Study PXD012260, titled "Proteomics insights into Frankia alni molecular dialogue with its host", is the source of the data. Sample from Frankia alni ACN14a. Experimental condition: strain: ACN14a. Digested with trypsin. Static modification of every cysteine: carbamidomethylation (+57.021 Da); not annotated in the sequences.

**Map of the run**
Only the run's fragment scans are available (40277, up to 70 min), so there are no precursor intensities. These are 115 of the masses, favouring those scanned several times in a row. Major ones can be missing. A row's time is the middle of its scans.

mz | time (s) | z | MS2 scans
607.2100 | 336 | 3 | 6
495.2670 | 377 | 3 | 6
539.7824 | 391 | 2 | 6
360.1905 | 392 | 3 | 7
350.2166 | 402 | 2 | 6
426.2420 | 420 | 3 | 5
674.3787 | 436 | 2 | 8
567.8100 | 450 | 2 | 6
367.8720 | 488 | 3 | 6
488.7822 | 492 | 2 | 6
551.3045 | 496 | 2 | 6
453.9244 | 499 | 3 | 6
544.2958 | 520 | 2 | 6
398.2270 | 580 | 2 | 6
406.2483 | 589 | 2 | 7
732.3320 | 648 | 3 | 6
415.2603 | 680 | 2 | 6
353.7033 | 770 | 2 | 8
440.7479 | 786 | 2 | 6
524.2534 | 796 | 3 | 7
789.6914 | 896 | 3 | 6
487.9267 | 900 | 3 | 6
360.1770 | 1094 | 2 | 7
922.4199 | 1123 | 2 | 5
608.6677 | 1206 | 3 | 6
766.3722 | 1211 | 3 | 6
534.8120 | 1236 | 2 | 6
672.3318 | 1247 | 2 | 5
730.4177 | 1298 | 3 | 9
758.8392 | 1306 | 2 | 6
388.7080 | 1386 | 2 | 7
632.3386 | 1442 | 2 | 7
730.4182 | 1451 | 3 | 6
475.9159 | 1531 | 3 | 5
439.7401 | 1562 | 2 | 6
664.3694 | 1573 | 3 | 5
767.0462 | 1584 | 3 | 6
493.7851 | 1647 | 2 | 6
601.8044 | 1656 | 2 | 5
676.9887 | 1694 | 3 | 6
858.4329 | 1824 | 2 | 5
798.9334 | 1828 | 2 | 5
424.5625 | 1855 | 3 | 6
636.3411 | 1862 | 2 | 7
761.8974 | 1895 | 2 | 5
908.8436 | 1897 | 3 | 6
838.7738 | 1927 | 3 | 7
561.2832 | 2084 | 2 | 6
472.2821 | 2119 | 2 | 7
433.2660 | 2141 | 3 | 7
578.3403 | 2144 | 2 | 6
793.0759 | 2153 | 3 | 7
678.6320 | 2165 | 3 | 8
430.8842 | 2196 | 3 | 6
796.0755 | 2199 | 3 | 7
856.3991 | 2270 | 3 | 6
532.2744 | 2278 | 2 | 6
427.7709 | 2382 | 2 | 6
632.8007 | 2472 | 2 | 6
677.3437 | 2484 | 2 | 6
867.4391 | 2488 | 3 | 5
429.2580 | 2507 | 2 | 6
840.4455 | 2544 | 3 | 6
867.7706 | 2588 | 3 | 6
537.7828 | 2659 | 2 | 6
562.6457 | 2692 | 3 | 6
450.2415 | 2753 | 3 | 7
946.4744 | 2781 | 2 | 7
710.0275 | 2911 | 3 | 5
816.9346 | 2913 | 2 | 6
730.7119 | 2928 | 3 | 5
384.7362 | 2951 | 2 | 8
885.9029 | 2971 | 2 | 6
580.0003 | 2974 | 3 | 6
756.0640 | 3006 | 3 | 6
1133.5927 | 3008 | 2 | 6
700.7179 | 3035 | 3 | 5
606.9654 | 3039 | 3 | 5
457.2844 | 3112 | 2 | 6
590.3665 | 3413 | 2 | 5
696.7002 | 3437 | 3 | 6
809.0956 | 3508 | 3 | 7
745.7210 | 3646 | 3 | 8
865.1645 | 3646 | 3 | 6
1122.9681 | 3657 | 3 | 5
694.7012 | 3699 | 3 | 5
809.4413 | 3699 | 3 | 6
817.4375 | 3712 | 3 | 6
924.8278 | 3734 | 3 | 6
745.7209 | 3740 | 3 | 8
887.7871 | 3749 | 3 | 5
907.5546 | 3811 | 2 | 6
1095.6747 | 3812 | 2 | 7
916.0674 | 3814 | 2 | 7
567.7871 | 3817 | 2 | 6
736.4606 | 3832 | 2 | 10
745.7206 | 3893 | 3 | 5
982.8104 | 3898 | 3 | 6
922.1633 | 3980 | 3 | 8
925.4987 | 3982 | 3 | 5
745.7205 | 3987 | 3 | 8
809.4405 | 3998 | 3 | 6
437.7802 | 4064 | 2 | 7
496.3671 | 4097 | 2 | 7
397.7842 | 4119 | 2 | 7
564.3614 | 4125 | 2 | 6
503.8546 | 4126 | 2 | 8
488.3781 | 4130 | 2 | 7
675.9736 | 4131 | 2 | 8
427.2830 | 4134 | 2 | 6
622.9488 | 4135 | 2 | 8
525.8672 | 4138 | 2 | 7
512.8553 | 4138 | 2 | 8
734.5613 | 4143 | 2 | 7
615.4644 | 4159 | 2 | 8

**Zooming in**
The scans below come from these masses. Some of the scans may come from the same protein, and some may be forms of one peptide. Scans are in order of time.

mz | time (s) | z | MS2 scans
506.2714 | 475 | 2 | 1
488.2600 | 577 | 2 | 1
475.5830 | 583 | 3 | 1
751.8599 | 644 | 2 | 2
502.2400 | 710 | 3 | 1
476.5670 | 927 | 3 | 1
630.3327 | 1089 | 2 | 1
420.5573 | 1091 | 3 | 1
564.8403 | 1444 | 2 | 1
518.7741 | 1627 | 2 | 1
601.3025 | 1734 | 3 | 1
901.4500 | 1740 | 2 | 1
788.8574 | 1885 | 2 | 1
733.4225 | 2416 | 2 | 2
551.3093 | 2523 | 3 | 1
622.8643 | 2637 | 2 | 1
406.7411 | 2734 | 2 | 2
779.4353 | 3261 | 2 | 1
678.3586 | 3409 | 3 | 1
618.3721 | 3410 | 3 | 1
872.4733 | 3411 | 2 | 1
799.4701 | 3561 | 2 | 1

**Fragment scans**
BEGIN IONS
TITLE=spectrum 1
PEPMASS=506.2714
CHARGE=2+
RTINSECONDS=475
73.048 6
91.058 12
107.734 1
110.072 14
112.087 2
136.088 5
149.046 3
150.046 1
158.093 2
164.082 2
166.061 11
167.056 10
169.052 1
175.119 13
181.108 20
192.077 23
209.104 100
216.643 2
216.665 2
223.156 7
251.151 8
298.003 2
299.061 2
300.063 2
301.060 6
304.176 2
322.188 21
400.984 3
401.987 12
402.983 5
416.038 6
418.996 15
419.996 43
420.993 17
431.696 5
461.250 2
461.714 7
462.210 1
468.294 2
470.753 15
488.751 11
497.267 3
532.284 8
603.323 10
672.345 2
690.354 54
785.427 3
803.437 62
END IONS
Sequences that fit:
- AHLSAAQSAR	99%
From: Glutamine-dependent NAD(+) synthetase (nadE, Q0RKR0)
Peak labels:
| m/z | ion |
|---|---|
| 175.119 | y1 |
| 461.250 | y4 |
| 532.284 | y5 |
| 603.323 | y6 |
| 690.354 | y7 |
| 803.437 | y8 |
| 470.753 | y9²⁺ |
| 209.104 | b2 |
| 322.188 | b3 |
| 158.093 | y1-NH3 |
| 672.345 | y7-H2O |
| 785.427 | y8-H2O |
| 304.176 | b3-H2O |
| 181.108 | a2 |
| 497.267 | parent-H2O²⁺ |
| 223.156 | HL-CO internal |
| 251.151 | HL internal |
| 110.072 | Imm-H |
| 112.087 | Imm-R-NH3 |

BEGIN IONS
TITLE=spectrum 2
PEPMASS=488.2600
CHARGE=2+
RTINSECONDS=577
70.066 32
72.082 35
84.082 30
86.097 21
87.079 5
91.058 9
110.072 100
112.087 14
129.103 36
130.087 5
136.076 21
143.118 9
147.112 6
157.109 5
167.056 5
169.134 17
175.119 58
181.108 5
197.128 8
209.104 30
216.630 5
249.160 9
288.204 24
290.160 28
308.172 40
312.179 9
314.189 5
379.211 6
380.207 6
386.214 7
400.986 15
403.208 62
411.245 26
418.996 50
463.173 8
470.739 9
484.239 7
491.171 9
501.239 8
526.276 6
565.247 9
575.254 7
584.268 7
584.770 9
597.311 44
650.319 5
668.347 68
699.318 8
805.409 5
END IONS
Sequences that fit:
- GLHAADVHR	99%
From: Winged helix DNA-binding domain-containing protein (FRAAL1614, Q0RQA7)
Peak labels:
| m/z | ion |
|---|---|
| 175.119 | y1 |
| 312.179 | y2 |
| 411.245 | y3 |
| 526.276 | y4 |
| 597.311 | y5 |
| 668.347 | y6 |
| 805.409 | y7 |
| 403.208 | y7²⁺ |
| 308.172 | b3 |
| 379.211 | b4 |
| 157.109 | y1-H2O |
| 290.160 | b3-H2O |
| 143.118 | a2 |
| 181.108 | HA-CO internal |
| 209.104 | HA internal |
| 72.082 | Imm-V |
| 86.097 | Imm-L/I |
| 110.072 | Imm-H |
| 112.087 | Imm-R-NH3 |

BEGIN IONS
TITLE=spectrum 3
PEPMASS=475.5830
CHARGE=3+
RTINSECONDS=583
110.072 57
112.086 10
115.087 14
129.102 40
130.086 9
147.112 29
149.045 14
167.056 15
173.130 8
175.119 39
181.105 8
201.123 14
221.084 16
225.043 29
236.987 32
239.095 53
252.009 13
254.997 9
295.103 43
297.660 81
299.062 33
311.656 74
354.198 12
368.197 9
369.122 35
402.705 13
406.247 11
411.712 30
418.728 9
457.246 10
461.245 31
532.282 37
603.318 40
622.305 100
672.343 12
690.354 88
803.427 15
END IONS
Against scan 1, this peptide measures about 413.20 Da heavier. Shared peaks include scan 1's y1, y4, y5, y6, y7 and y8. Shifted by that mass: that scan's b2 to 622.305 (b6 here).
Sequences that fit:
- AADRAHLSAAQSAR	90%
From: Glutamine-dependent NAD(+) synthetase (nadE, Q0RKR0)
Peak labels:
| m/z | ion |
|---|---|
| 175.119 | y1 |
| 461.245 | y4 |
| 532.282 | y5 |
| 603.318 | y6 |
| 690.354 | y7 |
| 803.427 | y8 |
| 622.305 | b6 |
| 311.656 | b6²⁺ |
| 368.197 | b7²⁺ |
| 411.712 | b8²⁺ |
| 672.343 | y7-H2O |
| 402.705 | b8-H2O²⁺ |
| 115.087 | a2 |
| 201.123 | LS internal |
| 110.072 | Imm-H |
| 112.086 | Imm-R-NH3 |

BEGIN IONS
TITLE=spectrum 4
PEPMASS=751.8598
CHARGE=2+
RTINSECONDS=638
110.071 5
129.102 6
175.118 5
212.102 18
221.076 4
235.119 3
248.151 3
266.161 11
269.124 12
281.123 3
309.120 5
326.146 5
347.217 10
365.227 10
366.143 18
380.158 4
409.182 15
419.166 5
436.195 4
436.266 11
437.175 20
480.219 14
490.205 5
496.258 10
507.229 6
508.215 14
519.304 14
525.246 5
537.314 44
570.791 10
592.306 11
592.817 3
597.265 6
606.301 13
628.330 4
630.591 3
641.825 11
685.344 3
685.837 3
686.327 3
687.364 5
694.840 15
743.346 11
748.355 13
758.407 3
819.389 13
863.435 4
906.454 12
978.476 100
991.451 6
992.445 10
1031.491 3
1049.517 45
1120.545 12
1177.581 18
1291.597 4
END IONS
Sequences that fit:
- GGPNGAAPQRPHAASD	99%
From: Band 7 domain-containing protein (FRAAL2120, Q0RNW7)
Peak labels:
| m/z | ion |
|---|---|
| 221.076 | y2 |
| 597.265 | y6 |
| 978.476 | y9 |
| 1049.517 | y10 |
| 1120.545 | y11 |
| 1177.581 | y12 |
| 1291.597 | y13 |
| 694.840 | y14²⁺ |
| 212.102 | b3 |
| 326.146 | b4 |
| 525.246 | b7 |
| 906.454 | b10 |
| 570.791 | b12²⁺ |
| 606.301 | b13²⁺ |
| 641.825 | b14²⁺ |
| 685.344 | b15²⁺ |
| 1031.491 | y10-H2O |
| 685.837 | y14-H2O²⁺ |
| 686.327 | y14-NH3²⁺ |
| 309.120 | b4-NH3 |
| 366.143 | b5-NH3 |
| 436.195 | b6-H2O |
| 437.175 | b6-NH3 |
| 507.229 | b7-H2O |
| 508.215 | b7-NH3 |
| 743.346 | parent-NH3²⁺ |
| 235.119 | PH internal |
| 269.124 | GPN internal |
| 110.071 | Imm-H |

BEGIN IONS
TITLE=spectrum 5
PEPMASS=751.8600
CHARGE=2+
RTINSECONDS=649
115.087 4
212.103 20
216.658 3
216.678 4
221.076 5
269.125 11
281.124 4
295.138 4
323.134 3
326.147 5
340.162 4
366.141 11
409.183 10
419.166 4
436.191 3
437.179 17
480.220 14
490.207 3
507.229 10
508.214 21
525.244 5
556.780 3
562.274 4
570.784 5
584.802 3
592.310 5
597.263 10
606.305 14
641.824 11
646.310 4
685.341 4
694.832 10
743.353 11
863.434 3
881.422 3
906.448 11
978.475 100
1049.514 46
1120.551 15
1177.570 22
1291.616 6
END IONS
Same precursor as scan 4 and at about the same time. Shared peaks include scan 4's y2, y6, y9, y10, y11, y12, y13 and y14²⁺.
Sequences that fit:
- GGPNGAAPQRPHAASD	99%
From: Band 7 domain-containing protein (FRAAL2120, Q0RNW7)
Peak labels:
| m/z | ion |
|---|---|
| 221.076 | y2 |
| 597.263 | y6 |
| 881.422 | y8 |
| 978.475 | y9 |
| 1049.514 | y10 |
| 1120.551 | y11 |
| 1177.570 | y12 |
| 1291.616 | y13 |
| 646.310 | y13²⁺ |
| 694.832 | y14²⁺ |
| 212.103 | b3 |
| 326.147 | b4 |
| 525.244 | b7 |
| 906.448 | b10 |
| 570.784 | b12²⁺ |
| 606.305 | b13²⁺ |
| 641.824 | b14²⁺ |
| 685.341 | b15²⁺ |
| 366.141 | b5-NH3 |
| 436.191 | b6-H2O |
| 437.179 | b6-NH3 |
| 507.229 | b7-H2O |
| 508.214 | b7-NH3 |
| 562.274 | b12-NH3²⁺ |
| 743.353 | parent-NH3²⁺ |
| 269.125 | GPN internal |
| 340.162 | PNGA internal |

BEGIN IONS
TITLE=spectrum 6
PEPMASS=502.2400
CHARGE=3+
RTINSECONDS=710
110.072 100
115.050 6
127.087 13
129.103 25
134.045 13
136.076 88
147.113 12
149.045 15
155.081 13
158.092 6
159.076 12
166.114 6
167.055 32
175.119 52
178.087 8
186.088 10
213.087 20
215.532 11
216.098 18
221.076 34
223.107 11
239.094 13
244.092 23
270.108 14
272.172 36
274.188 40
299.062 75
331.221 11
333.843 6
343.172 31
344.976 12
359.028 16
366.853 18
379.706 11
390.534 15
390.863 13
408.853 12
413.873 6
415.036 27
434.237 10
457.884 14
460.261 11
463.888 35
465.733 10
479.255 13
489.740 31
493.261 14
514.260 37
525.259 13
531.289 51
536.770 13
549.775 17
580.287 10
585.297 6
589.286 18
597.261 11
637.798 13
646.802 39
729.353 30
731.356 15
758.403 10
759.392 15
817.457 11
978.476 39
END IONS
Sequences that fit:
- GGPN[Deamidated]GAAPQRPHAASD picked at isotope +1	80%
From: Band 7 domain-containing protein (FRAAL2120, Q0RNW7), if the peptide is right
Peak labels:
| m/z | ion |
|---|---|
| 134.045 | y1 |
| 221.076 | y2 |
| 597.261 | y6 |
| 978.476 | y9 |
| 489.740 | y9²⁺ |
| 525.259 | y10²⁺ |
| 589.286 | y12²⁺ |
| 646.802 | y13²⁺ |
| 463.888 | y14³⁺ |
| 115.050 | b2 |
| 580.287 | y12-H2O²⁺ |
| 637.798 | y13-H2O²⁺ |
| 244.092 | N[Deamidated]GA internal |
| 270.108 | GPN[Deamidated] internal |
| 110.072 | Imm-H |

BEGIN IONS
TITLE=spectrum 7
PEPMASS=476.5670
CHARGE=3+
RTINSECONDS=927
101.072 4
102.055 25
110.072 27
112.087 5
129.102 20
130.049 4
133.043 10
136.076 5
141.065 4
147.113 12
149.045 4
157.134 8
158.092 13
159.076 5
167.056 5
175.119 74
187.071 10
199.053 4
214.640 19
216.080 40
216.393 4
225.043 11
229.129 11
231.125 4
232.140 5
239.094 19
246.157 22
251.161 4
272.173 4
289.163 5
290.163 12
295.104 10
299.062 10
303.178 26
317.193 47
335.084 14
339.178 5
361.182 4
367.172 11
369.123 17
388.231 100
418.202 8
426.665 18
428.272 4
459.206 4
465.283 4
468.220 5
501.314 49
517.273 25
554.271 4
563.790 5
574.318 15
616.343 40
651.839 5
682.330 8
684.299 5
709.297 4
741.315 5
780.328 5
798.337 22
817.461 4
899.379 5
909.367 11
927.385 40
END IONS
Sequences that fit:
- TGAHTTDGGELAAAR	99%
From: Winged helix DNA-binding domain-containing protein (FRAAL1614, Q0RQA7)
Peak labels:
| m/z | ion |
|---|---|
| 175.119 | y1 |
| 246.157 | y2 |
| 317.193 | y3 |
| 388.231 | y4 |
| 501.314 | y5 |
| 251.161 | y5²⁺ |
| 159.076 | b2 |
| 367.172 | b4 |
| 468.220 | b5 |
| 684.299 | b7 |
| 741.315 | b8 |
| 798.337 | b9 |
| 927.385 | b10 |
| 158.092 | y1-NH3 |
| 229.129 | y2-NH3 |
| 141.065 | b2-H2O |
| 780.328 | b9-H2O |
| 909.367 | b10-H2O |
| 339.178 | a4 |
| 899.379 | a10 |
| 187.071 | GE internal |
| 102.055 | Imm-E |
| 110.072 | Imm-H |
| 112.087 | Imm-R-NH3 |

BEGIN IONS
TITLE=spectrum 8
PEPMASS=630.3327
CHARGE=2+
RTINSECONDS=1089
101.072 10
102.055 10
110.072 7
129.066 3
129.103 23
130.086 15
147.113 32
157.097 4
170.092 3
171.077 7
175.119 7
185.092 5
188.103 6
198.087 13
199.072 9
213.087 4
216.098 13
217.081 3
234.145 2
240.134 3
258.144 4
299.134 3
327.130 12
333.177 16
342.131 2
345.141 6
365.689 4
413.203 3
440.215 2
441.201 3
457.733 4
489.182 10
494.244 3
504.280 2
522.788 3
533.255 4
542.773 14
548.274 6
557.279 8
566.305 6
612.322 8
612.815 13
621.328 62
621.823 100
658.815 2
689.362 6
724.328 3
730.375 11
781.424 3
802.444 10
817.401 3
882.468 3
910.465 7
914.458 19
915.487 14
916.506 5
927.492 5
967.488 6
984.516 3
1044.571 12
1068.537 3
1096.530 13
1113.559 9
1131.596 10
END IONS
Sequences that fit:
- QSEILRAEGEK	99%
From: Band 7 domain-containing protein (FRAAL2120, Q0RNW7)
Peak labels:
| m/z | ion |
|---|---|
| 147.113 | y1 |
| 333.177 | y3 |
| 533.255 | y5 |
| 689.362 | y6 |
| 802.444 | y7 |
| 1044.571 | y9 |
| 522.788 | y9²⁺ |
| 1131.596 | y10 |
| 566.305 | y10²⁺ |
| 216.098 | b2 |
| 345.141 | b3 |
| 927.492 | b8 |
| 984.516 | b9 |
| 1113.559 | b10 |
| 557.279 | b10²⁺ |
| 129.103 | y1-H2O |
| 130.086 | y1-NH3 |
| 258.144 | y2-H2O |
| 198.087 | b2-H2O |
| 199.072 | b2-NH3 |
| 327.130 | b3-H2O |
| 440.215 | b4-H2O |
| 441.201 | b4-NH3 |
| 781.424 | b7-NH3 |
| 910.465 | b8-NH3 |
| 967.488 | b9-NH3 |
| 1096.530 | b10-NH3 |
| 548.274 | b10-H2O²⁺ |
| 101.072 | a1 |
| 188.103 | a2 |
| 621.328 | parent-H2O²⁺ |
| 621.823 | parent-NH3²⁺ |
| 217.081 | SE internal |
| 102.055 | Imm-E |

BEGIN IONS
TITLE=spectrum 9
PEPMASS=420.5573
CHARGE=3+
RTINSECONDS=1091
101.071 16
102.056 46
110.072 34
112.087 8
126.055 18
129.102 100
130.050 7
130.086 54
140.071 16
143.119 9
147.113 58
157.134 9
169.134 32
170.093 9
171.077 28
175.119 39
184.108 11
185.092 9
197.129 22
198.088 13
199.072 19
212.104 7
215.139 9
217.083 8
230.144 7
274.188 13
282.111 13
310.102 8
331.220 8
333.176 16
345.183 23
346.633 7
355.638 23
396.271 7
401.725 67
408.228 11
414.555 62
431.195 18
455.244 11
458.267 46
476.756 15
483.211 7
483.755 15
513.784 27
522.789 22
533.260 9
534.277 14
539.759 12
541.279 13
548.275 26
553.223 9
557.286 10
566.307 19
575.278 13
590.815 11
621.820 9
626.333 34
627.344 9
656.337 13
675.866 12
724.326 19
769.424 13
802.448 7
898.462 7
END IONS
Same neutral mass as scan 8, at another charge and at about the same time. The peaks in common include scan 8's b10²⁺, y1, y3, y5, y7, y9²⁺ and y10²⁺.
Sequences that fit:
- QSEILRAEGEK	99%
From: Band 7 domain-containing protein (FRAAL2120, Q0RNW7)
Peak labels:
| m/z | ion |
|---|---|
| 147.113 | y1 |
| 333.176 | y3 |
| 533.260 | y5 |
| 345.183 | y6²⁺ |
| 802.448 | y7 |
| 401.725 | y7²⁺ |
| 458.267 | y8²⁺ |
| 522.789 | y9²⁺ |
| 566.307 | y10²⁺ |
| 557.286 | b10²⁺ |
| 129.102 | y1-H2O |
| 130.086 | y1-NH3 |
| 513.784 | y9-H2O²⁺ |
| 198.088 | b2-H2O |
| 199.072 | b2-NH3 |
| 455.244 | b8-H2O²⁺ |
| 483.755 | b9-H2O²⁺ |
| 548.275 | b10-H2O²⁺ |
| 101.071 | a1 |
| 414.555 | parent-H2O³⁺ |
| 217.083 | SE internal |
| 102.056 | Imm-E |
| 112.087 | Imm-R-NH3 |

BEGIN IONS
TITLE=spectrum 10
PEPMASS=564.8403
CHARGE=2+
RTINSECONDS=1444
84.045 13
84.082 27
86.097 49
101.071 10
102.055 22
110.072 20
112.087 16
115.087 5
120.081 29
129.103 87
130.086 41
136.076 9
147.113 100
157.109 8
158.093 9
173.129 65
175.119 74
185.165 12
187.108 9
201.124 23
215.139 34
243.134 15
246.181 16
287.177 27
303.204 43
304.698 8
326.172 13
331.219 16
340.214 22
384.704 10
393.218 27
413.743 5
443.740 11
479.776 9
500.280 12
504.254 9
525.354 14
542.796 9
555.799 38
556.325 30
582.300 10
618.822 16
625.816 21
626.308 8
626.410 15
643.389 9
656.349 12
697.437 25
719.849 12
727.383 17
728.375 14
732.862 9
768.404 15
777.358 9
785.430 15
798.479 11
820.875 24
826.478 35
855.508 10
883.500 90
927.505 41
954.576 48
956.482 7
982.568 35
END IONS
Sequences that fit:
- RAAILTAEGVK	99%
From: Band 7 domain-containing protein (FRAAL2120, Q0RNW7)
Peak labels:
| m/z | ion |
|---|---|
| 147.113 | y1 |
| 246.181 | y2 |
| 303.204 | y3 |
| 525.354 | b5 |
| 697.437 | b7 |
| 826.478 | b8 |
| 413.743 | b8²⁺ |
| 883.500 | b9 |
| 982.568 | b10 |
| 129.103 | y1-H2O |
| 130.086 | y1-NH3 |
| 304.698 | b6-H2O²⁺ |
| 340.214 | b7-H2O²⁺ |
| 798.479 | a8 |
| 855.508 | a9 |
| 954.576 | a10 |
| 556.325 | parent-NH3²⁺ |
| 84.045 | Imm-E-H2O |
| 84.082 | Imm-K-NH3 |
| 86.097 | Imm-L/I |
| 102.055 | Imm-E |
| 112.087 | Imm-R-NH3 |

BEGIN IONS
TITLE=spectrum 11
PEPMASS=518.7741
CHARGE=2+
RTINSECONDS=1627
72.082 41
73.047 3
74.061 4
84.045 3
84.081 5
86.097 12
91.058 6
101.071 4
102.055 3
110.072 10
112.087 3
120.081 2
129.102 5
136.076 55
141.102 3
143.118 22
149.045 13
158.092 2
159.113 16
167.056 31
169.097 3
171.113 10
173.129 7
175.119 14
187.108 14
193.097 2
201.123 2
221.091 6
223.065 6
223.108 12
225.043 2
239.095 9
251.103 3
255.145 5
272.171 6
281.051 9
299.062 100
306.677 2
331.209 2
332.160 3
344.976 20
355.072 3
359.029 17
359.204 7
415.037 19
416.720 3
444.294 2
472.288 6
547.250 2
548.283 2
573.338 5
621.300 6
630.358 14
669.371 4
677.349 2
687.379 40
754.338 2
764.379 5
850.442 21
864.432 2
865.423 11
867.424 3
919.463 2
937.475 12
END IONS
Sequences that fit:
- VSYGGTLSPR	99%
From: Glutamine-dependent NAD(+) synthetase (nadE, Q0RKR0)
Peak labels:
| m/z | ion |
|---|---|
| 175.119 | y1 |
| 272.171 | y2 |
| 359.204 | y3 |
| 472.288 | y4 |
| 573.338 | y5 |
| 630.358 | y6 |
| 687.379 | y7 |
| 850.442 | y8 |
| 937.475 | y9 |
| 187.108 | b2 |
| 158.092 | y1-NH3 |
| 255.145 | y2-NH3 |
| 306.677 | y6-H2O²⁺ |
| 669.371 | y7-H2O |
| 416.720 | y8-H2O²⁺ |
| 919.463 | y9-H2O |
| 169.097 | b2-H2O |
| 332.160 | b3-H2O |
| 547.250 | b6-H2O |
| 159.113 | a2 |
| 173.129 | LS-CO internal |
| 193.097 | YG-CO internal |
| 201.123 | LS internal |
| 221.091 | YG internal |
| 223.108 | SY-CO internal |
| 251.103 | SY internal |
| 72.082 | Imm-V |
| 74.061 | Imm-T |
| 86.097 | Imm-L/I |
| 112.087 | Imm-R-NH3 |
| 136.076 | Imm-Y |

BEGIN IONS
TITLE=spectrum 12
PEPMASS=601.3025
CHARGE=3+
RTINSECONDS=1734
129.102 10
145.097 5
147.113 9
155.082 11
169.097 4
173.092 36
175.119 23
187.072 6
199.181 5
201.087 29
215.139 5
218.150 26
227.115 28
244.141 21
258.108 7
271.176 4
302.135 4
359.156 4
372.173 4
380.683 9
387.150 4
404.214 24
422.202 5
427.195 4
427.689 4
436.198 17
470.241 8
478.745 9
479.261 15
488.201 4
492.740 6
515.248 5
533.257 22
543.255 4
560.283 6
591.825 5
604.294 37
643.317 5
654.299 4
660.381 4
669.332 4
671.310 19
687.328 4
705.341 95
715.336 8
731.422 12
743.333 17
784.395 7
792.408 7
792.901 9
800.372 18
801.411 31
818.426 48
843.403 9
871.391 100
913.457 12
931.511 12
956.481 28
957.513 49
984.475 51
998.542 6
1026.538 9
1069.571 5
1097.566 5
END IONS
Sequences that fit:
- AEGEREAQILTAEGEAK	99%
From: Band 7 domain-containing protein (FRAAL2120, Q0RNW7)
Peak labels:
| m/z | ion |
|---|---|
| 147.113 | y1 |
| 218.150 | y2 |
| 404.214 | y4 |
| 533.257 | y5 |
| 604.294 | y6 |
| 705.341 | y7 |
| 818.426 | y8 |
| 931.511 | y9 |
| 801.411 | y15²⁺ |
| 201.087 | b2 |
| 258.108 | b3 |
| 387.150 | b4 |
| 543.255 | b5 |
| 743.333 | b7 |
| 372.173 | b7²⁺ |
| 871.391 | b8 |
| 436.198 | b8²⁺ |
| 984.475 | b9 |
| 492.740 | b9²⁺ |
| 1097.566 | b10 |
| 129.102 | y1-H2O |
| 515.248 | y5-H2O |
| 687.328 | y7-H2O |
| 792.408 | y15-H2O²⁺ |
| 792.901 | y15-NH3²⁺ |
| 427.195 | b8-H2O²⁺ |
| 427.689 | b8-NH3²⁺ |
| 173.092 | a2 |
| 359.156 | a4 |
| 715.336 | a7 |
| 956.481 | a9 |
| 1069.571 | a10 |
| 187.072 | EG internal |
| 215.139 | LT internal |
| 302.135 | TAE internal |
Further peaks fit a co-eluting peptide: SRPEAGAMLLR (2+, m/z 600.83): y1 175.119, b2 244.141, b7 669.332, y7 731.422, b8 800.372, b9 913.457, y9 957.513, b10 1026.538

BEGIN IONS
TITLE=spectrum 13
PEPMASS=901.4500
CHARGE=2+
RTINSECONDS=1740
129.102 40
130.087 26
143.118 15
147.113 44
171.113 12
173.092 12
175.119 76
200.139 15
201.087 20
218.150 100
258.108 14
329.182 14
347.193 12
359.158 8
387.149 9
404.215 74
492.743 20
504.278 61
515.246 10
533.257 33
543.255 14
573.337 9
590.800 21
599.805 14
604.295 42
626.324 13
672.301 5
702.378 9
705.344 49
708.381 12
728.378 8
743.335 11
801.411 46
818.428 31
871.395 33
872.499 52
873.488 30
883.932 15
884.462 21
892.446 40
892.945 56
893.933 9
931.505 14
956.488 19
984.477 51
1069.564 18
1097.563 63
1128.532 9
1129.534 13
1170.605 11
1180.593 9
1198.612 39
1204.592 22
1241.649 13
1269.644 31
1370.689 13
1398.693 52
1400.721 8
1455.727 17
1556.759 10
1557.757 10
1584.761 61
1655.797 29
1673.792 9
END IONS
Same neutral mass as scan 12, in a different charge state and at about the same time. Recurring here: that scan's y2, y4, y5, y6, y7, y8, y9 and y15²⁺.
Sequences that fit:
- AEGEREAQILTAEGEAK	99%
From: Band 7 domain-containing protein (FRAAL2120, Q0RNW7)
Peak labels:
| m/z | ion |
|---|---|
| 147.113 | y1 |
| 218.150 | y2 |
| 347.193 | y3 |
| 404.215 | y4 |
| 533.257 | y5 |
| 604.295 | y6 |
| 705.344 | y7 |
| 818.428 | y8 |
| 931.505 | y9 |
| 708.381 | y13²⁺ |
| 801.411 | y15²⁺ |
| 201.087 | b2 |
| 258.108 | b3 |
| 387.149 | b4 |
| 543.255 | b5 |
| 672.301 | b6 |
| 743.335 | b7 |
| 871.395 | b8 |
| 984.477 | b9 |
| 492.743 | b9²⁺ |
| 1097.563 | b10 |
| 1198.612 | b11 |
| 599.805 | b11²⁺ |
| 1269.644 | b12 |
| 1398.693 | b13 |
| 1455.727 | b14 |
| 1584.761 | b15 |
| 1655.797 | b16 |
| 129.102 | y1-H2O |
| 130.087 | y1-NH3 |
| 200.139 | y2-H2O |
| 329.182 | y3-H2O |
| 515.246 | y5-H2O |
| 1241.649 | y12-H2O |
| 1180.593 | b11-H2O |
| 590.800 | b11-H2O²⁺ |
| 626.324 | b12-H2O²⁺ |
| 173.092 | a2 |
| 359.158 | a4 |
| 956.488 | a9 |
| 1069.564 | a10 |
| 1370.689 | a13 |
| 1556.759 | a15 |
| 892.446 | parent-H2O²⁺ |
| 892.945 | parent-NH3²⁺ |
| 1557.757 | a15+i |

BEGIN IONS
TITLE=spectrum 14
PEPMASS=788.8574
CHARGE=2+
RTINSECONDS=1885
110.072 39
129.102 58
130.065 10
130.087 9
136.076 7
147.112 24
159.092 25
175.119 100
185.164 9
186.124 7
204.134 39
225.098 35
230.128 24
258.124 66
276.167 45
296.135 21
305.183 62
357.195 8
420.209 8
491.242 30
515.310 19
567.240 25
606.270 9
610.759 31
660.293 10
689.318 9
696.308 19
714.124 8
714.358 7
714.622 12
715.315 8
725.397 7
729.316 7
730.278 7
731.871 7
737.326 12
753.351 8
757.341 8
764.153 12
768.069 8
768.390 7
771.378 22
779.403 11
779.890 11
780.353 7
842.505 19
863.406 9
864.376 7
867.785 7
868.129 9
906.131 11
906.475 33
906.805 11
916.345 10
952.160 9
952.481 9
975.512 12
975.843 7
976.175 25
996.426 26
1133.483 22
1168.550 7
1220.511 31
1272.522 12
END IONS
Sequences that fit:
- WAVSHDQFDADTGK	99%
From: Glutamine-dependent NAD(+) synthetase (nadE, Q0RKR0)
Peak labels:
| m/z | ion |
|---|---|
| 147.112 | y1 |
| 204.134 | y2 |
| 305.183 | y3 |
| 420.209 | y4 |
| 491.242 | y5 |
| 606.270 | y6 |
| 753.351 | y7 |
| 996.426 | y9 |
| 1133.483 | y10 |
| 567.240 | y10²⁺ |
| 1220.511 | y11 |
| 610.759 | y11²⁺ |
| 660.293 | y12²⁺ |
| 258.124 | b2 |
| 357.195 | b3 |
| 696.308 | b6 |
| 1272.522 | b11 |
| 129.102 | y1-H2O |
| 130.087 | y1-NH3 |
| 186.124 | y2-H2O |
| 864.376 | y8-NH3 |
| 230.128 | a2 |
| 780.353 | parent-NH3²⁺ |
| 225.098 | SH internal |
| 110.072 | Imm-H |
| 159.092 | Imm-W |

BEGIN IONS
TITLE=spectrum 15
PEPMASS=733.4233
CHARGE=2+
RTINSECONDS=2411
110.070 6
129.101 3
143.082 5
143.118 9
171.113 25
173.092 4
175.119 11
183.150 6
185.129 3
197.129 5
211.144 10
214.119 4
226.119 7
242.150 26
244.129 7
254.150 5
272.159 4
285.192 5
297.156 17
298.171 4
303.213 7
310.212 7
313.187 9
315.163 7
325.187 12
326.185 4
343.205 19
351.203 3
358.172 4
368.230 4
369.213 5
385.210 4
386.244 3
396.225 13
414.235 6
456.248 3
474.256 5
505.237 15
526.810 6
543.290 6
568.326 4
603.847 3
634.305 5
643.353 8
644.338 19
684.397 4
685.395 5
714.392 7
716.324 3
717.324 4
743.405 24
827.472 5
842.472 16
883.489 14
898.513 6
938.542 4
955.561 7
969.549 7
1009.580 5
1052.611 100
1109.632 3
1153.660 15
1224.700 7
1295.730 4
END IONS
Sequences that fit:
- VAAATPLVVTAEPAR	99%
From: Glutamine-dependent NAD(+) synthetase (nadE, Q0RKR0)
Peak labels:
| m/z | ion |
|---|---|
| 175.119 | y1 |
| 343.205 | y3 |
| 543.290 | y5 |
| 644.338 | y6 |
| 743.405 | y7 |
| 842.472 | y8 |
| 955.561 | y9 |
| 1052.611 | y10 |
| 526.810 | y10²⁺ |
| 1153.660 | y11 |
| 1224.700 | y12 |
| 1295.730 | y13 |
| 171.113 | b2 |
| 242.150 | b3 |
| 313.187 | b4 |
| 414.235 | b5 |
| 326.185 | y3-NH3 |
| 938.542 | y9-NH3 |
| 568.326 | y11-H2O²⁺ |
| 603.847 | y12-H2O²⁺ |
| 396.225 | b5-H2O |
| 143.118 | a2 |
| 285.192 | a4 |
| 143.082 | AA internal |
| 173.092 | AT internal |
| 183.150 | PL-CO internal |
| 211.144 | PL internal |
| 214.119 | AAA internal |
| 226.119 | AAT-H2O internal |
| 244.129 | AAT internal |
| 254.150 | VTA-H2O internal |
| 272.159 | VTA internal |
| 310.212 | PLV internal |

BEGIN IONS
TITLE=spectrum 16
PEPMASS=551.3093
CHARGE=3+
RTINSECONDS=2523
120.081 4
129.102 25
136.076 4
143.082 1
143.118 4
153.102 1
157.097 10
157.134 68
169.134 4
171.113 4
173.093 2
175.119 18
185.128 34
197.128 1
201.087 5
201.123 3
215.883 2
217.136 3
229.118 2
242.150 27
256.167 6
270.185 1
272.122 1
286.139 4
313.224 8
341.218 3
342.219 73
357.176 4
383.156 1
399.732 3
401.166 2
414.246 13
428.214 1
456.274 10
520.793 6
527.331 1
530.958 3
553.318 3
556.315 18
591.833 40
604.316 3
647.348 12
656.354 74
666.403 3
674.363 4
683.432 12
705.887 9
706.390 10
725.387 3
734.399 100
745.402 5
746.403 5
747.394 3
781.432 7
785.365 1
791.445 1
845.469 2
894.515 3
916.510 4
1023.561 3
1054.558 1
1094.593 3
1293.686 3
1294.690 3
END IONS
Sequences that fit:
- ALGVEAAEIDIRPAAR	99%
From: Glutamine-dependent NAD(+) synthetase (nadE, Q0RKR0)
Peak labels:
| m/z | ion |
|---|---|
| 175.119 | y1 |
| 414.246 | y4 |
| 683.432 | y6 |
| 342.219 | y6²⁺ |
| 399.732 | y7²⁺ |
| 456.274 | y8²⁺ |
| 520.793 | y9²⁺ |
| 556.315 | y10²⁺ |
| 591.833 | y11²⁺ |
| 656.354 | y12²⁺ |
| 705.887 | y13²⁺ |
| 734.399 | y14²⁺ |
| 185.128 | b2 |
| 242.150 | b3 |
| 341.218 | b4 |
| 553.318 | y5-NH3 |
| 666.403 | y6-NH3 |
| 781.432 | y7-NH3 |
| 894.515 | y8-NH3 |
| 1023.561 | y9-NH3 |
| 1094.593 | y10-NH3 |
| 1293.686 | y12-H2O |
| 647.348 | y12-H2O²⁺ |
| 725.387 | y14-H2O²⁺ |
| 157.134 | a2 |
| 313.224 | a4 |
| 129.102 | GV-CO internal |
| 143.082 | AA internal |
| 143.118 | LG-CO internal |
| 157.097 | GV internal |
| 171.113 | LG internal |
| 173.093 | EA-CO internal |
| 201.087 | EA internal |
| 201.123 | VE-CO internal |
| 229.118 | VE internal |
| 272.122 | EAA internal |
| 286.139 | GVE internal |
| 357.176 | GVEA internal |
| 401.166 | EAAE internal |
| 706.390 | y13²⁺+i |
| 1294.690 | y12-H2O+i |

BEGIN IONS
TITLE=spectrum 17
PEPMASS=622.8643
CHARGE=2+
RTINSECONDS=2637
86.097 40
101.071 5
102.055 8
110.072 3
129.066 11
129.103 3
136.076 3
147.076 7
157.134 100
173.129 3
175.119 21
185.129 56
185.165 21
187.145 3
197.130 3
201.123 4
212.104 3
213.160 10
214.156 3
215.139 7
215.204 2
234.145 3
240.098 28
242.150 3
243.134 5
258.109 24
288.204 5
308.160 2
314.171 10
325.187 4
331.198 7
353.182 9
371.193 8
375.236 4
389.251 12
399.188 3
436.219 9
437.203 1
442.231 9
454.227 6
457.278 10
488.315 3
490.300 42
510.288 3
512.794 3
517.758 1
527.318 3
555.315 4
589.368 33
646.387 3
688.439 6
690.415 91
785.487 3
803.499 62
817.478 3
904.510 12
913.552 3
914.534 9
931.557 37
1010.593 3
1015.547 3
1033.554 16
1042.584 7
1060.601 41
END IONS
Sequences that fit:
- AIEQLTVTTLR	99%
From: Band 7 domain-containing protein (FRAAL2120, Q0RNW7)
Peak labels:
| m/z | ion |
|---|---|
| 175.119 | y1 |
| 288.204 | y2 |
| 389.251 | y3 |
| 490.300 | y4 |
| 589.368 | y5 |
| 690.415 | y6 |
| 803.499 | y7 |
| 931.557 | y8 |
| 1060.601 | y9 |
| 185.129 | b2 |
| 314.171 | b3 |
| 442.231 | b4 |
| 555.315 | b5 |
| 785.487 | y7-H2O |
| 913.552 | y8-H2O |
| 914.534 | y8-NH3 |
| 457.278 | y8-H2O²⁺ |
| 1042.584 | y9-H2O |
| 157.134 | a2 |
| 527.318 | a5 |
| 173.129 | TV-CO internal |
| 187.145 | LT-CO internal |
| 197.130 | LT-H2O internal |
| 201.123 | TV internal |
| 214.156 | QL-CO internal |
| 215.139 | LT internal |
| 240.098 | EQ-H2O internal |
| 242.150 | QL internal |
| 243.134 | IE internal |
| 258.109 | EQ internal |
| 353.182 | IEQ-H2O internal |
| 371.193 | IEQ internal |
| 86.097 | Imm-L/I |
| 101.071 | Imm-Q |
| 102.055 | Imm-E |

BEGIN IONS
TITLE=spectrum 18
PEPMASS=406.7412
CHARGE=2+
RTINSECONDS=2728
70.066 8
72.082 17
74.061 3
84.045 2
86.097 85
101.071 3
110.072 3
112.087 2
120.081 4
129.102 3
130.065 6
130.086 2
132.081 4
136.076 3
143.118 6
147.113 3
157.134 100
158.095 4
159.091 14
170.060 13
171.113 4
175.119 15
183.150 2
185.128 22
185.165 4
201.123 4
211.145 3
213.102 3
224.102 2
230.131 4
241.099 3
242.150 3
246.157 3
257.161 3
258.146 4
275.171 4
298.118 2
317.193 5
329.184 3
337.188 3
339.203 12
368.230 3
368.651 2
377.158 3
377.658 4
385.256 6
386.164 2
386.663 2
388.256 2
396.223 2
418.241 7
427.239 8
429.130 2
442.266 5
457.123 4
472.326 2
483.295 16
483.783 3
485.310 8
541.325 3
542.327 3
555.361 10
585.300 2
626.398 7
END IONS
Sequences that fit:
- WAGLPLR	80%
- WAGIPLR	15%
From: Winged helix DNA-binding domain-containing protein (FRAAL1614, Q0RQA7)
Peak labels, taking the likeliest candidate:
| m/z | ion |
|---|---|
| 175.119 | y1 |
| 385.256 | y3 |
| 555.361 | y5 |
| 626.398 | y6 |
| 158.095 | y1-NH3 |
| 368.230 | y3-NH3 |
| 230.131 | a2 |
| 242.150 | AGL internal |
| 339.203 | AGLP internal |
| 70.066 | Imm-P |
| 86.097 | Imm-L/I |
| 112.087 | Imm-R-NH3 |
| 159.091 | Imm-W |

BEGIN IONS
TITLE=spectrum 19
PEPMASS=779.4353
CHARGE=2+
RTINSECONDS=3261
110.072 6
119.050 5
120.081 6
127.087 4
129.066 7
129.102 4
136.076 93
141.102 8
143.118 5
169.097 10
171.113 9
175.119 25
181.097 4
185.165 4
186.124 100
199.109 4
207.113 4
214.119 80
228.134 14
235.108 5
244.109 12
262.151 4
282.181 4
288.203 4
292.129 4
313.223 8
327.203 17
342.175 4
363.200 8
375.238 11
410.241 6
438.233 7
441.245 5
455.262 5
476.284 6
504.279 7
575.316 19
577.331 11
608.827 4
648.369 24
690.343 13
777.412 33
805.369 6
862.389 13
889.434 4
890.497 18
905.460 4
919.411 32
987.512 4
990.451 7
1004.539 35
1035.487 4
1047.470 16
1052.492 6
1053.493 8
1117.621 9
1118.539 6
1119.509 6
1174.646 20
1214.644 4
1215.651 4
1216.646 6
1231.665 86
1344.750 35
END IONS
Sequences that fit:
- NVIGGLNLEATLTSR	99%
From: Band 7 domain-containing protein (FRAAL2120, Q0RNW7)
Peak labels:
| m/z | ion |
|---|---|
| 175.119 | y1 |
| 262.151 | y2 |
| 363.200 | y3 |
| 476.284 | y4 |
| 577.331 | y5 |
| 648.369 | y6 |
| 777.412 | y7 |
| 890.497 | y8 |
| 1004.539 | y9 |
| 1117.621 | y10 |
| 1174.646 | y11 |
| 1231.665 | y12 |
| 1344.750 | y13 |
| 214.119 | b2 |
| 327.203 | b3 |
| 441.245 | b5 |
| 987.512 | y9-NH3 |
| 1214.644 | y12-NH3 |
| 186.124 | a2 |
| 143.118 | IG-CO internal |
| 171.113 | IG internal |
| 228.134 | LN internal |
| 342.175 | GGLN internal |
| 1215.651 | y12-NH3+i |
| 1216.646 | y12-NH3+2i |

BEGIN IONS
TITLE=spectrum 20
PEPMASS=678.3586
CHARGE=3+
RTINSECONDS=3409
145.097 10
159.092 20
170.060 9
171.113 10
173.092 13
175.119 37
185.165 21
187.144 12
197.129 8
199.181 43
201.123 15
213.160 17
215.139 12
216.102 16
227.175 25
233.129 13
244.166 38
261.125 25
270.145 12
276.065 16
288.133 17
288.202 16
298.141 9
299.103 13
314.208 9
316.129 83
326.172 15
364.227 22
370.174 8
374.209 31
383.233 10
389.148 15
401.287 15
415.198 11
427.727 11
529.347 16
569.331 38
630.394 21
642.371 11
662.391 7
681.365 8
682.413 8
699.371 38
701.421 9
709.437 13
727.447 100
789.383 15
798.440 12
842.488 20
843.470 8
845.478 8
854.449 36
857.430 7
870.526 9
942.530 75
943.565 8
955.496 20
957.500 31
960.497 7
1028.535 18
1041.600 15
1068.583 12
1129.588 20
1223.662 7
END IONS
Sequences that fit:
- IGPYELHDFFLYHLLR	90%
From: Glutamine-dependent NAD(+) synthetase (nadE, Q0RKR0)
Peak labels:
| m/z | ion |
|---|---|
| 175.119 | y1 |
| 288.202 | y2 |
| 401.287 | y3 |
| 701.421 | y5 |
| 1223.662 | y9 |
| 960.497 | y15²⁺ |
| 171.113 | b2 |
Further peaks fit a co-eluting peptide: WEVPYLPIDPK (2+, m/z 678.86): y2 244.166, b2 316.129, b3 415.198, y5 569.331, y6 682.413, y7 845.478, y8 942.530, y9 1041.600

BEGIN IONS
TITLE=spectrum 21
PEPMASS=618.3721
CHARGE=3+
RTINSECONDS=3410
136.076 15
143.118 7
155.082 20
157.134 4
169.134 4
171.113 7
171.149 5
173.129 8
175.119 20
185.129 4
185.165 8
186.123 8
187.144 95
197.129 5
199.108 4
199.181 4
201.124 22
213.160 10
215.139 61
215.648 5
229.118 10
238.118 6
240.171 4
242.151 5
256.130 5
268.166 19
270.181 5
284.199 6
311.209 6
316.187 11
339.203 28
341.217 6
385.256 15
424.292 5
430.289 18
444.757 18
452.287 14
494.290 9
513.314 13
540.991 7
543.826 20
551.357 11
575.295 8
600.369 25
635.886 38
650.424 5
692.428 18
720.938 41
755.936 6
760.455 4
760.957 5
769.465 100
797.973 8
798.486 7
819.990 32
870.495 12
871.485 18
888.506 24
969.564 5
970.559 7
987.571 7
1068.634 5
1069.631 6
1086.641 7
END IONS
Sequences that fit:
- TLTPGLAIVVPFVDRVR	99%
From: Band 7 domain-containing protein (FRAAL2120, Q0RNW7)
Peak labels:
| m/z | ion |
|---|---|
| 175.119 | y1 |
| 430.289 | y3 |
| 215.648 | y3²⁺ |
| 888.506 | y7 |
| 444.757 | y7²⁺ |
| 987.571 | y8 |
| 494.290 | y8²⁺ |
| 1086.641 | y9 |
| 543.826 | y9²⁺ |
| 600.369 | y10²⁺ |
| 635.886 | y11²⁺ |
| 692.428 | y12²⁺ |
| 720.938 | y13²⁺ |
| 769.465 | y14²⁺ |
| 513.314 | y14³⁺ |
| 819.990 | y15²⁺ |
| 215.139 | b2 |
| 316.187 | b3 |
| 870.495 | y7-H2O |
| 871.485 | y7-NH3 |
| 969.564 | y8-H2O |
| 1068.634 | y9-H2O |
| 760.455 | y14-H2O²⁺ |
| 760.957 | y14-NH3²⁺ |
| 197.129 | b2-H2O |
| 187.144 | a2 |
| 143.118 | GL-CO internal |
| 155.082 | PG internal |
| 157.134 | LA-CO internal |
| 171.113 | GL internal |
| 185.129 | LA internal |
| 185.165 | IV-CO internal |
| 199.108 | TP internal |
| 213.160 | IV internal |
| 238.118 | TPG-H2O internal |
| 242.151 | GLA internal |
| 256.130 | TPG internal |
| 268.166 | PGL internal |
| 284.199 | AIV internal |
| 339.203 | PGLA internal |
| 452.287 | PGLAI internal |
| 551.357 | PGLAIV internal |
| 1069.631 | y9-H2O+i |

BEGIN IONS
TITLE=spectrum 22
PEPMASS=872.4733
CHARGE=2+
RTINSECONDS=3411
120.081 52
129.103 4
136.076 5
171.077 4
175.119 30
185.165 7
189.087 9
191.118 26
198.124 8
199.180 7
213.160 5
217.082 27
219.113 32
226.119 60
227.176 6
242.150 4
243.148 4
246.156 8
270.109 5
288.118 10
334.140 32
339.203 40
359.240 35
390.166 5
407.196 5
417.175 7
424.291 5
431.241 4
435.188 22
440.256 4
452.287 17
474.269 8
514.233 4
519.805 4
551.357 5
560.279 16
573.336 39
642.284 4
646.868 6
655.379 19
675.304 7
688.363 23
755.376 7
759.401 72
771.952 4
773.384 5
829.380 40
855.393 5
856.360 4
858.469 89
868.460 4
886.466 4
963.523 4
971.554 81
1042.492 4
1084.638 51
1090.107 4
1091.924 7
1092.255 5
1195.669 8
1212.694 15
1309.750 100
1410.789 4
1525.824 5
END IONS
Sequences that fit:
- FADTPQLLVADVDLAR	90%
From: Glutamine-dependent NAD(+) synthetase (nadE, Q0RKR0)
Peak labels:
| m/z | ion |
|---|---|
| 175.119 | y1 |
| 246.156 | y2 |
| 359.240 | y3 |
| 474.269 | y4 |
| 573.336 | y5 |
| 688.363 | y6 |
| 759.401 | y7 |
| 858.469 | y8 |
| 971.554 | y9 |
| 1084.638 | y10 |
| 1212.694 | y11 |
| 1309.750 | y12 |
| 655.379 | y12²⁺ |
| 1410.789 | y13 |
| 1525.824 | y14 |
| 219.113 | b2 |
| 334.140 | b3 |
| 435.188 | b4 |
| 773.384 | b7 |
| 886.466 | b8 |
| 1195.669 | y11-NH3 |
| 646.868 | y12-NH3²⁺ |
| 417.175 | b4-H2O |
| 514.233 | b5-H2O |
| 642.284 | b6-H2O |
| 755.376 | b7-H2O |
| 868.460 | b8-H2O |
| 191.118 | a2 |
| 407.196 | a4 |
| 185.165 | LV-CO internal |
| 189.087 | DT-CO internal |
| 198.124 | PQ-CO internal |
| 199.180 | LL-CO internal |
| 213.160 | LV internal |
| 217.082 | DT internal |
| 226.119 | PQ internal |
| 227.176 | LL internal |
| 242.150 | QL internal |
| 270.109 | ADT-H2O internal |
| 288.118 | ADT internal |
| 339.203 | PQL internal |
| 452.287 | PQLL internal |
| 551.357 | PQLLV internal |
| 120.081 | Imm-F |

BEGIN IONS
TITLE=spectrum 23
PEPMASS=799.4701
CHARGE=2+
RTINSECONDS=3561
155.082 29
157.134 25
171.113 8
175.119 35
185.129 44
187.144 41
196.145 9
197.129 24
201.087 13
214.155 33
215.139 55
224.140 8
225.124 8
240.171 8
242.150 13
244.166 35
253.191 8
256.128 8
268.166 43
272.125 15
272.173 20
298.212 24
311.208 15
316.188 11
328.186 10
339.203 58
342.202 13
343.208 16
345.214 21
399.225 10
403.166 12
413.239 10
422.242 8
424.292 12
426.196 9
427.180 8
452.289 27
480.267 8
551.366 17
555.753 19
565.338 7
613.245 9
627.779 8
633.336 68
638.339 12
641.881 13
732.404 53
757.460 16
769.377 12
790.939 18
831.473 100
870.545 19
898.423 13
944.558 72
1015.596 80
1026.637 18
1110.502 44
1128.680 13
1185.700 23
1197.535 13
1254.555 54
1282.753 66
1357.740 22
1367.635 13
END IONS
Compared with scan 21, this peptide measures about 255.17 Da lighter. The peaks in common include that scan's b2, b3 and y1. Shifted by that mass, divided by the ion's charge: scan 21's y7 to 633.336 (y5 here), y8 to 732.404 (y6 here), y9 to 831.473 (y7 here), y14²⁺ to 641.881 (y12²⁺ here).
Sequences that fit:
- TLTPGLAIVVPFVDR	99%
From: Band 7 domain-containing protein (FRAAL2120, Q0RNW7)
Peak labels:
| m/z | ion |
|---|---|
| 175.119 | y1 |
| 633.336 | y5 |
| 732.404 | y6 |
| 831.473 | y7 |
| 944.558 | y8 |
| 1015.596 | y9 |
| 1128.680 | y10 |
| 1185.700 | y11 |
| 1282.753 | y12 |
| 641.881 | y12²⁺ |
| 215.139 | b2 |
| 316.188 | b3 |
| 413.239 | b4 |
| 197.129 | b2-H2O |
| 565.338 | b6-H2O |
| 187.144 | a2 |
| 155.082 | PG internal |
| 171.113 | GL internal |
| 242.150 | GLA internal |
| 256.128 | TPG internal |
| 268.166 | PGL internal |
| 339.203 | PGLA internal |
| 452.289 | PGLAI internal |
Further peaks fit a co-eluting peptide: LAILDVMAEAIGSPDEMSAHAPR (3+, m/z 798.73): b2 185.129, y2 272.173, b3 298.212, y3 343.208, y4 480.267, y6 638.339, y7 769.377, y8 898.423, y10 1110.502, y11 1197.535, y12 1254.555, y13 1367.635

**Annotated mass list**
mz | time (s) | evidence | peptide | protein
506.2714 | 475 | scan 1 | AHLSAAQSAR | nadE
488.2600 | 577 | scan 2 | GLHAADVHR | Winged helix DNA-binding domain-containing protein (Q0RQA7)
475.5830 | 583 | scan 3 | AADRAHLSAAQSAR | nadE
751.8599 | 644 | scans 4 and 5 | GGPNGAAPQRPHAASD | Band 7 domain-containing protein (Q0RNW7)
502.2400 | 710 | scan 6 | GGPN[Deamidated]GAAPQRPHAASD picked at isotope +1 (uncertain) | Band 7 domain-containing protein (Q0RNW7), if the peptide is right
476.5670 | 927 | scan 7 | TGAHTTDGGELAAAR | Winged helix DNA-binding domain-containing protein (Q0RQA7)
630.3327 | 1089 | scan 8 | QSEILRAEGEK | Band 7 domain-containing protein (Q0RNW7)
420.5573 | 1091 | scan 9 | QSEILRAEGEK | Band 7 domain-containing protein (Q0RNW7)
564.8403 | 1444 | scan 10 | RAAILTAEGVK | Band 7 domain-containing protein (Q0RNW7)
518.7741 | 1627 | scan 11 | VSYGGTLSPR | nadE
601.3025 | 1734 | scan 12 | AEGEREAQILTAEGEAK | Band 7 domain-containing protein (Q0RNW7)
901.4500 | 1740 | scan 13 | AEGEREAQILTAEGEAK | Band 7 domain-containing protein (Q0RNW7)
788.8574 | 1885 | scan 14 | WAVSHDQFDADTGK | nadE
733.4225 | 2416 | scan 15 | VAAATPLVVTAEPAR | nadE
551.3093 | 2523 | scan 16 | ALGVEAAEIDIRPAAR | nadE
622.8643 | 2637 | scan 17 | AIEQLTVTTLR | Band 7 domain-containing protein (Q0RNW7)
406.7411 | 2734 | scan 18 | WAGLPLR (I or L uncertain) | Winged helix DNA-binding domain-containing protein (Q0RQA7)
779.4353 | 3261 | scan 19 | NVIGGLNLEATLTSR | Band 7 domain-containing protein (Q0RNW7)
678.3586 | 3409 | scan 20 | IGPYELHDFFLYHLLR | nadE
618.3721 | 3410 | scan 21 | TLTPGLAIVVPFVDRVR | Band 7 domain-containing protein (Q0RNW7)
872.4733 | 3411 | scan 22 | FADTPQLLVADVDLAR | nadE
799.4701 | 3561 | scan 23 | TLTPGLAIVVPFVDR | Band 7 domain-containing protein (Q0RNW7)

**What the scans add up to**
- Scans 1, 3, 11, 14, 15, 16, 20 and 22: 8 peptides of Glutamine-dependent NAD(+) synthetase (nadE, Q0RKR0). These scans cover residues 46-60, 243-256, 296-311, 451-466, 552-565, 596-611 and 679-688 of its 713 residues.
- Scans 2, 7 and 18: 3 peptides of Winged helix DNA-binding domain-containing protein (FRAAL1614, Q0RQA7). These scans cover residues 2-16, 58-66 and 226-232 of its 355 residues.
- Scans 4, 5, 8, 9, 10, 12, 13, 17, 19, 21 and 23: 8 peptides of Band 7 domain-containing protein (FRAAL2120, Q0RNW7). These scans cover residues 42-58, 109-134, 185-206, 213-229 and 305-320 of its 320 residues. Scan 6 may belong here too.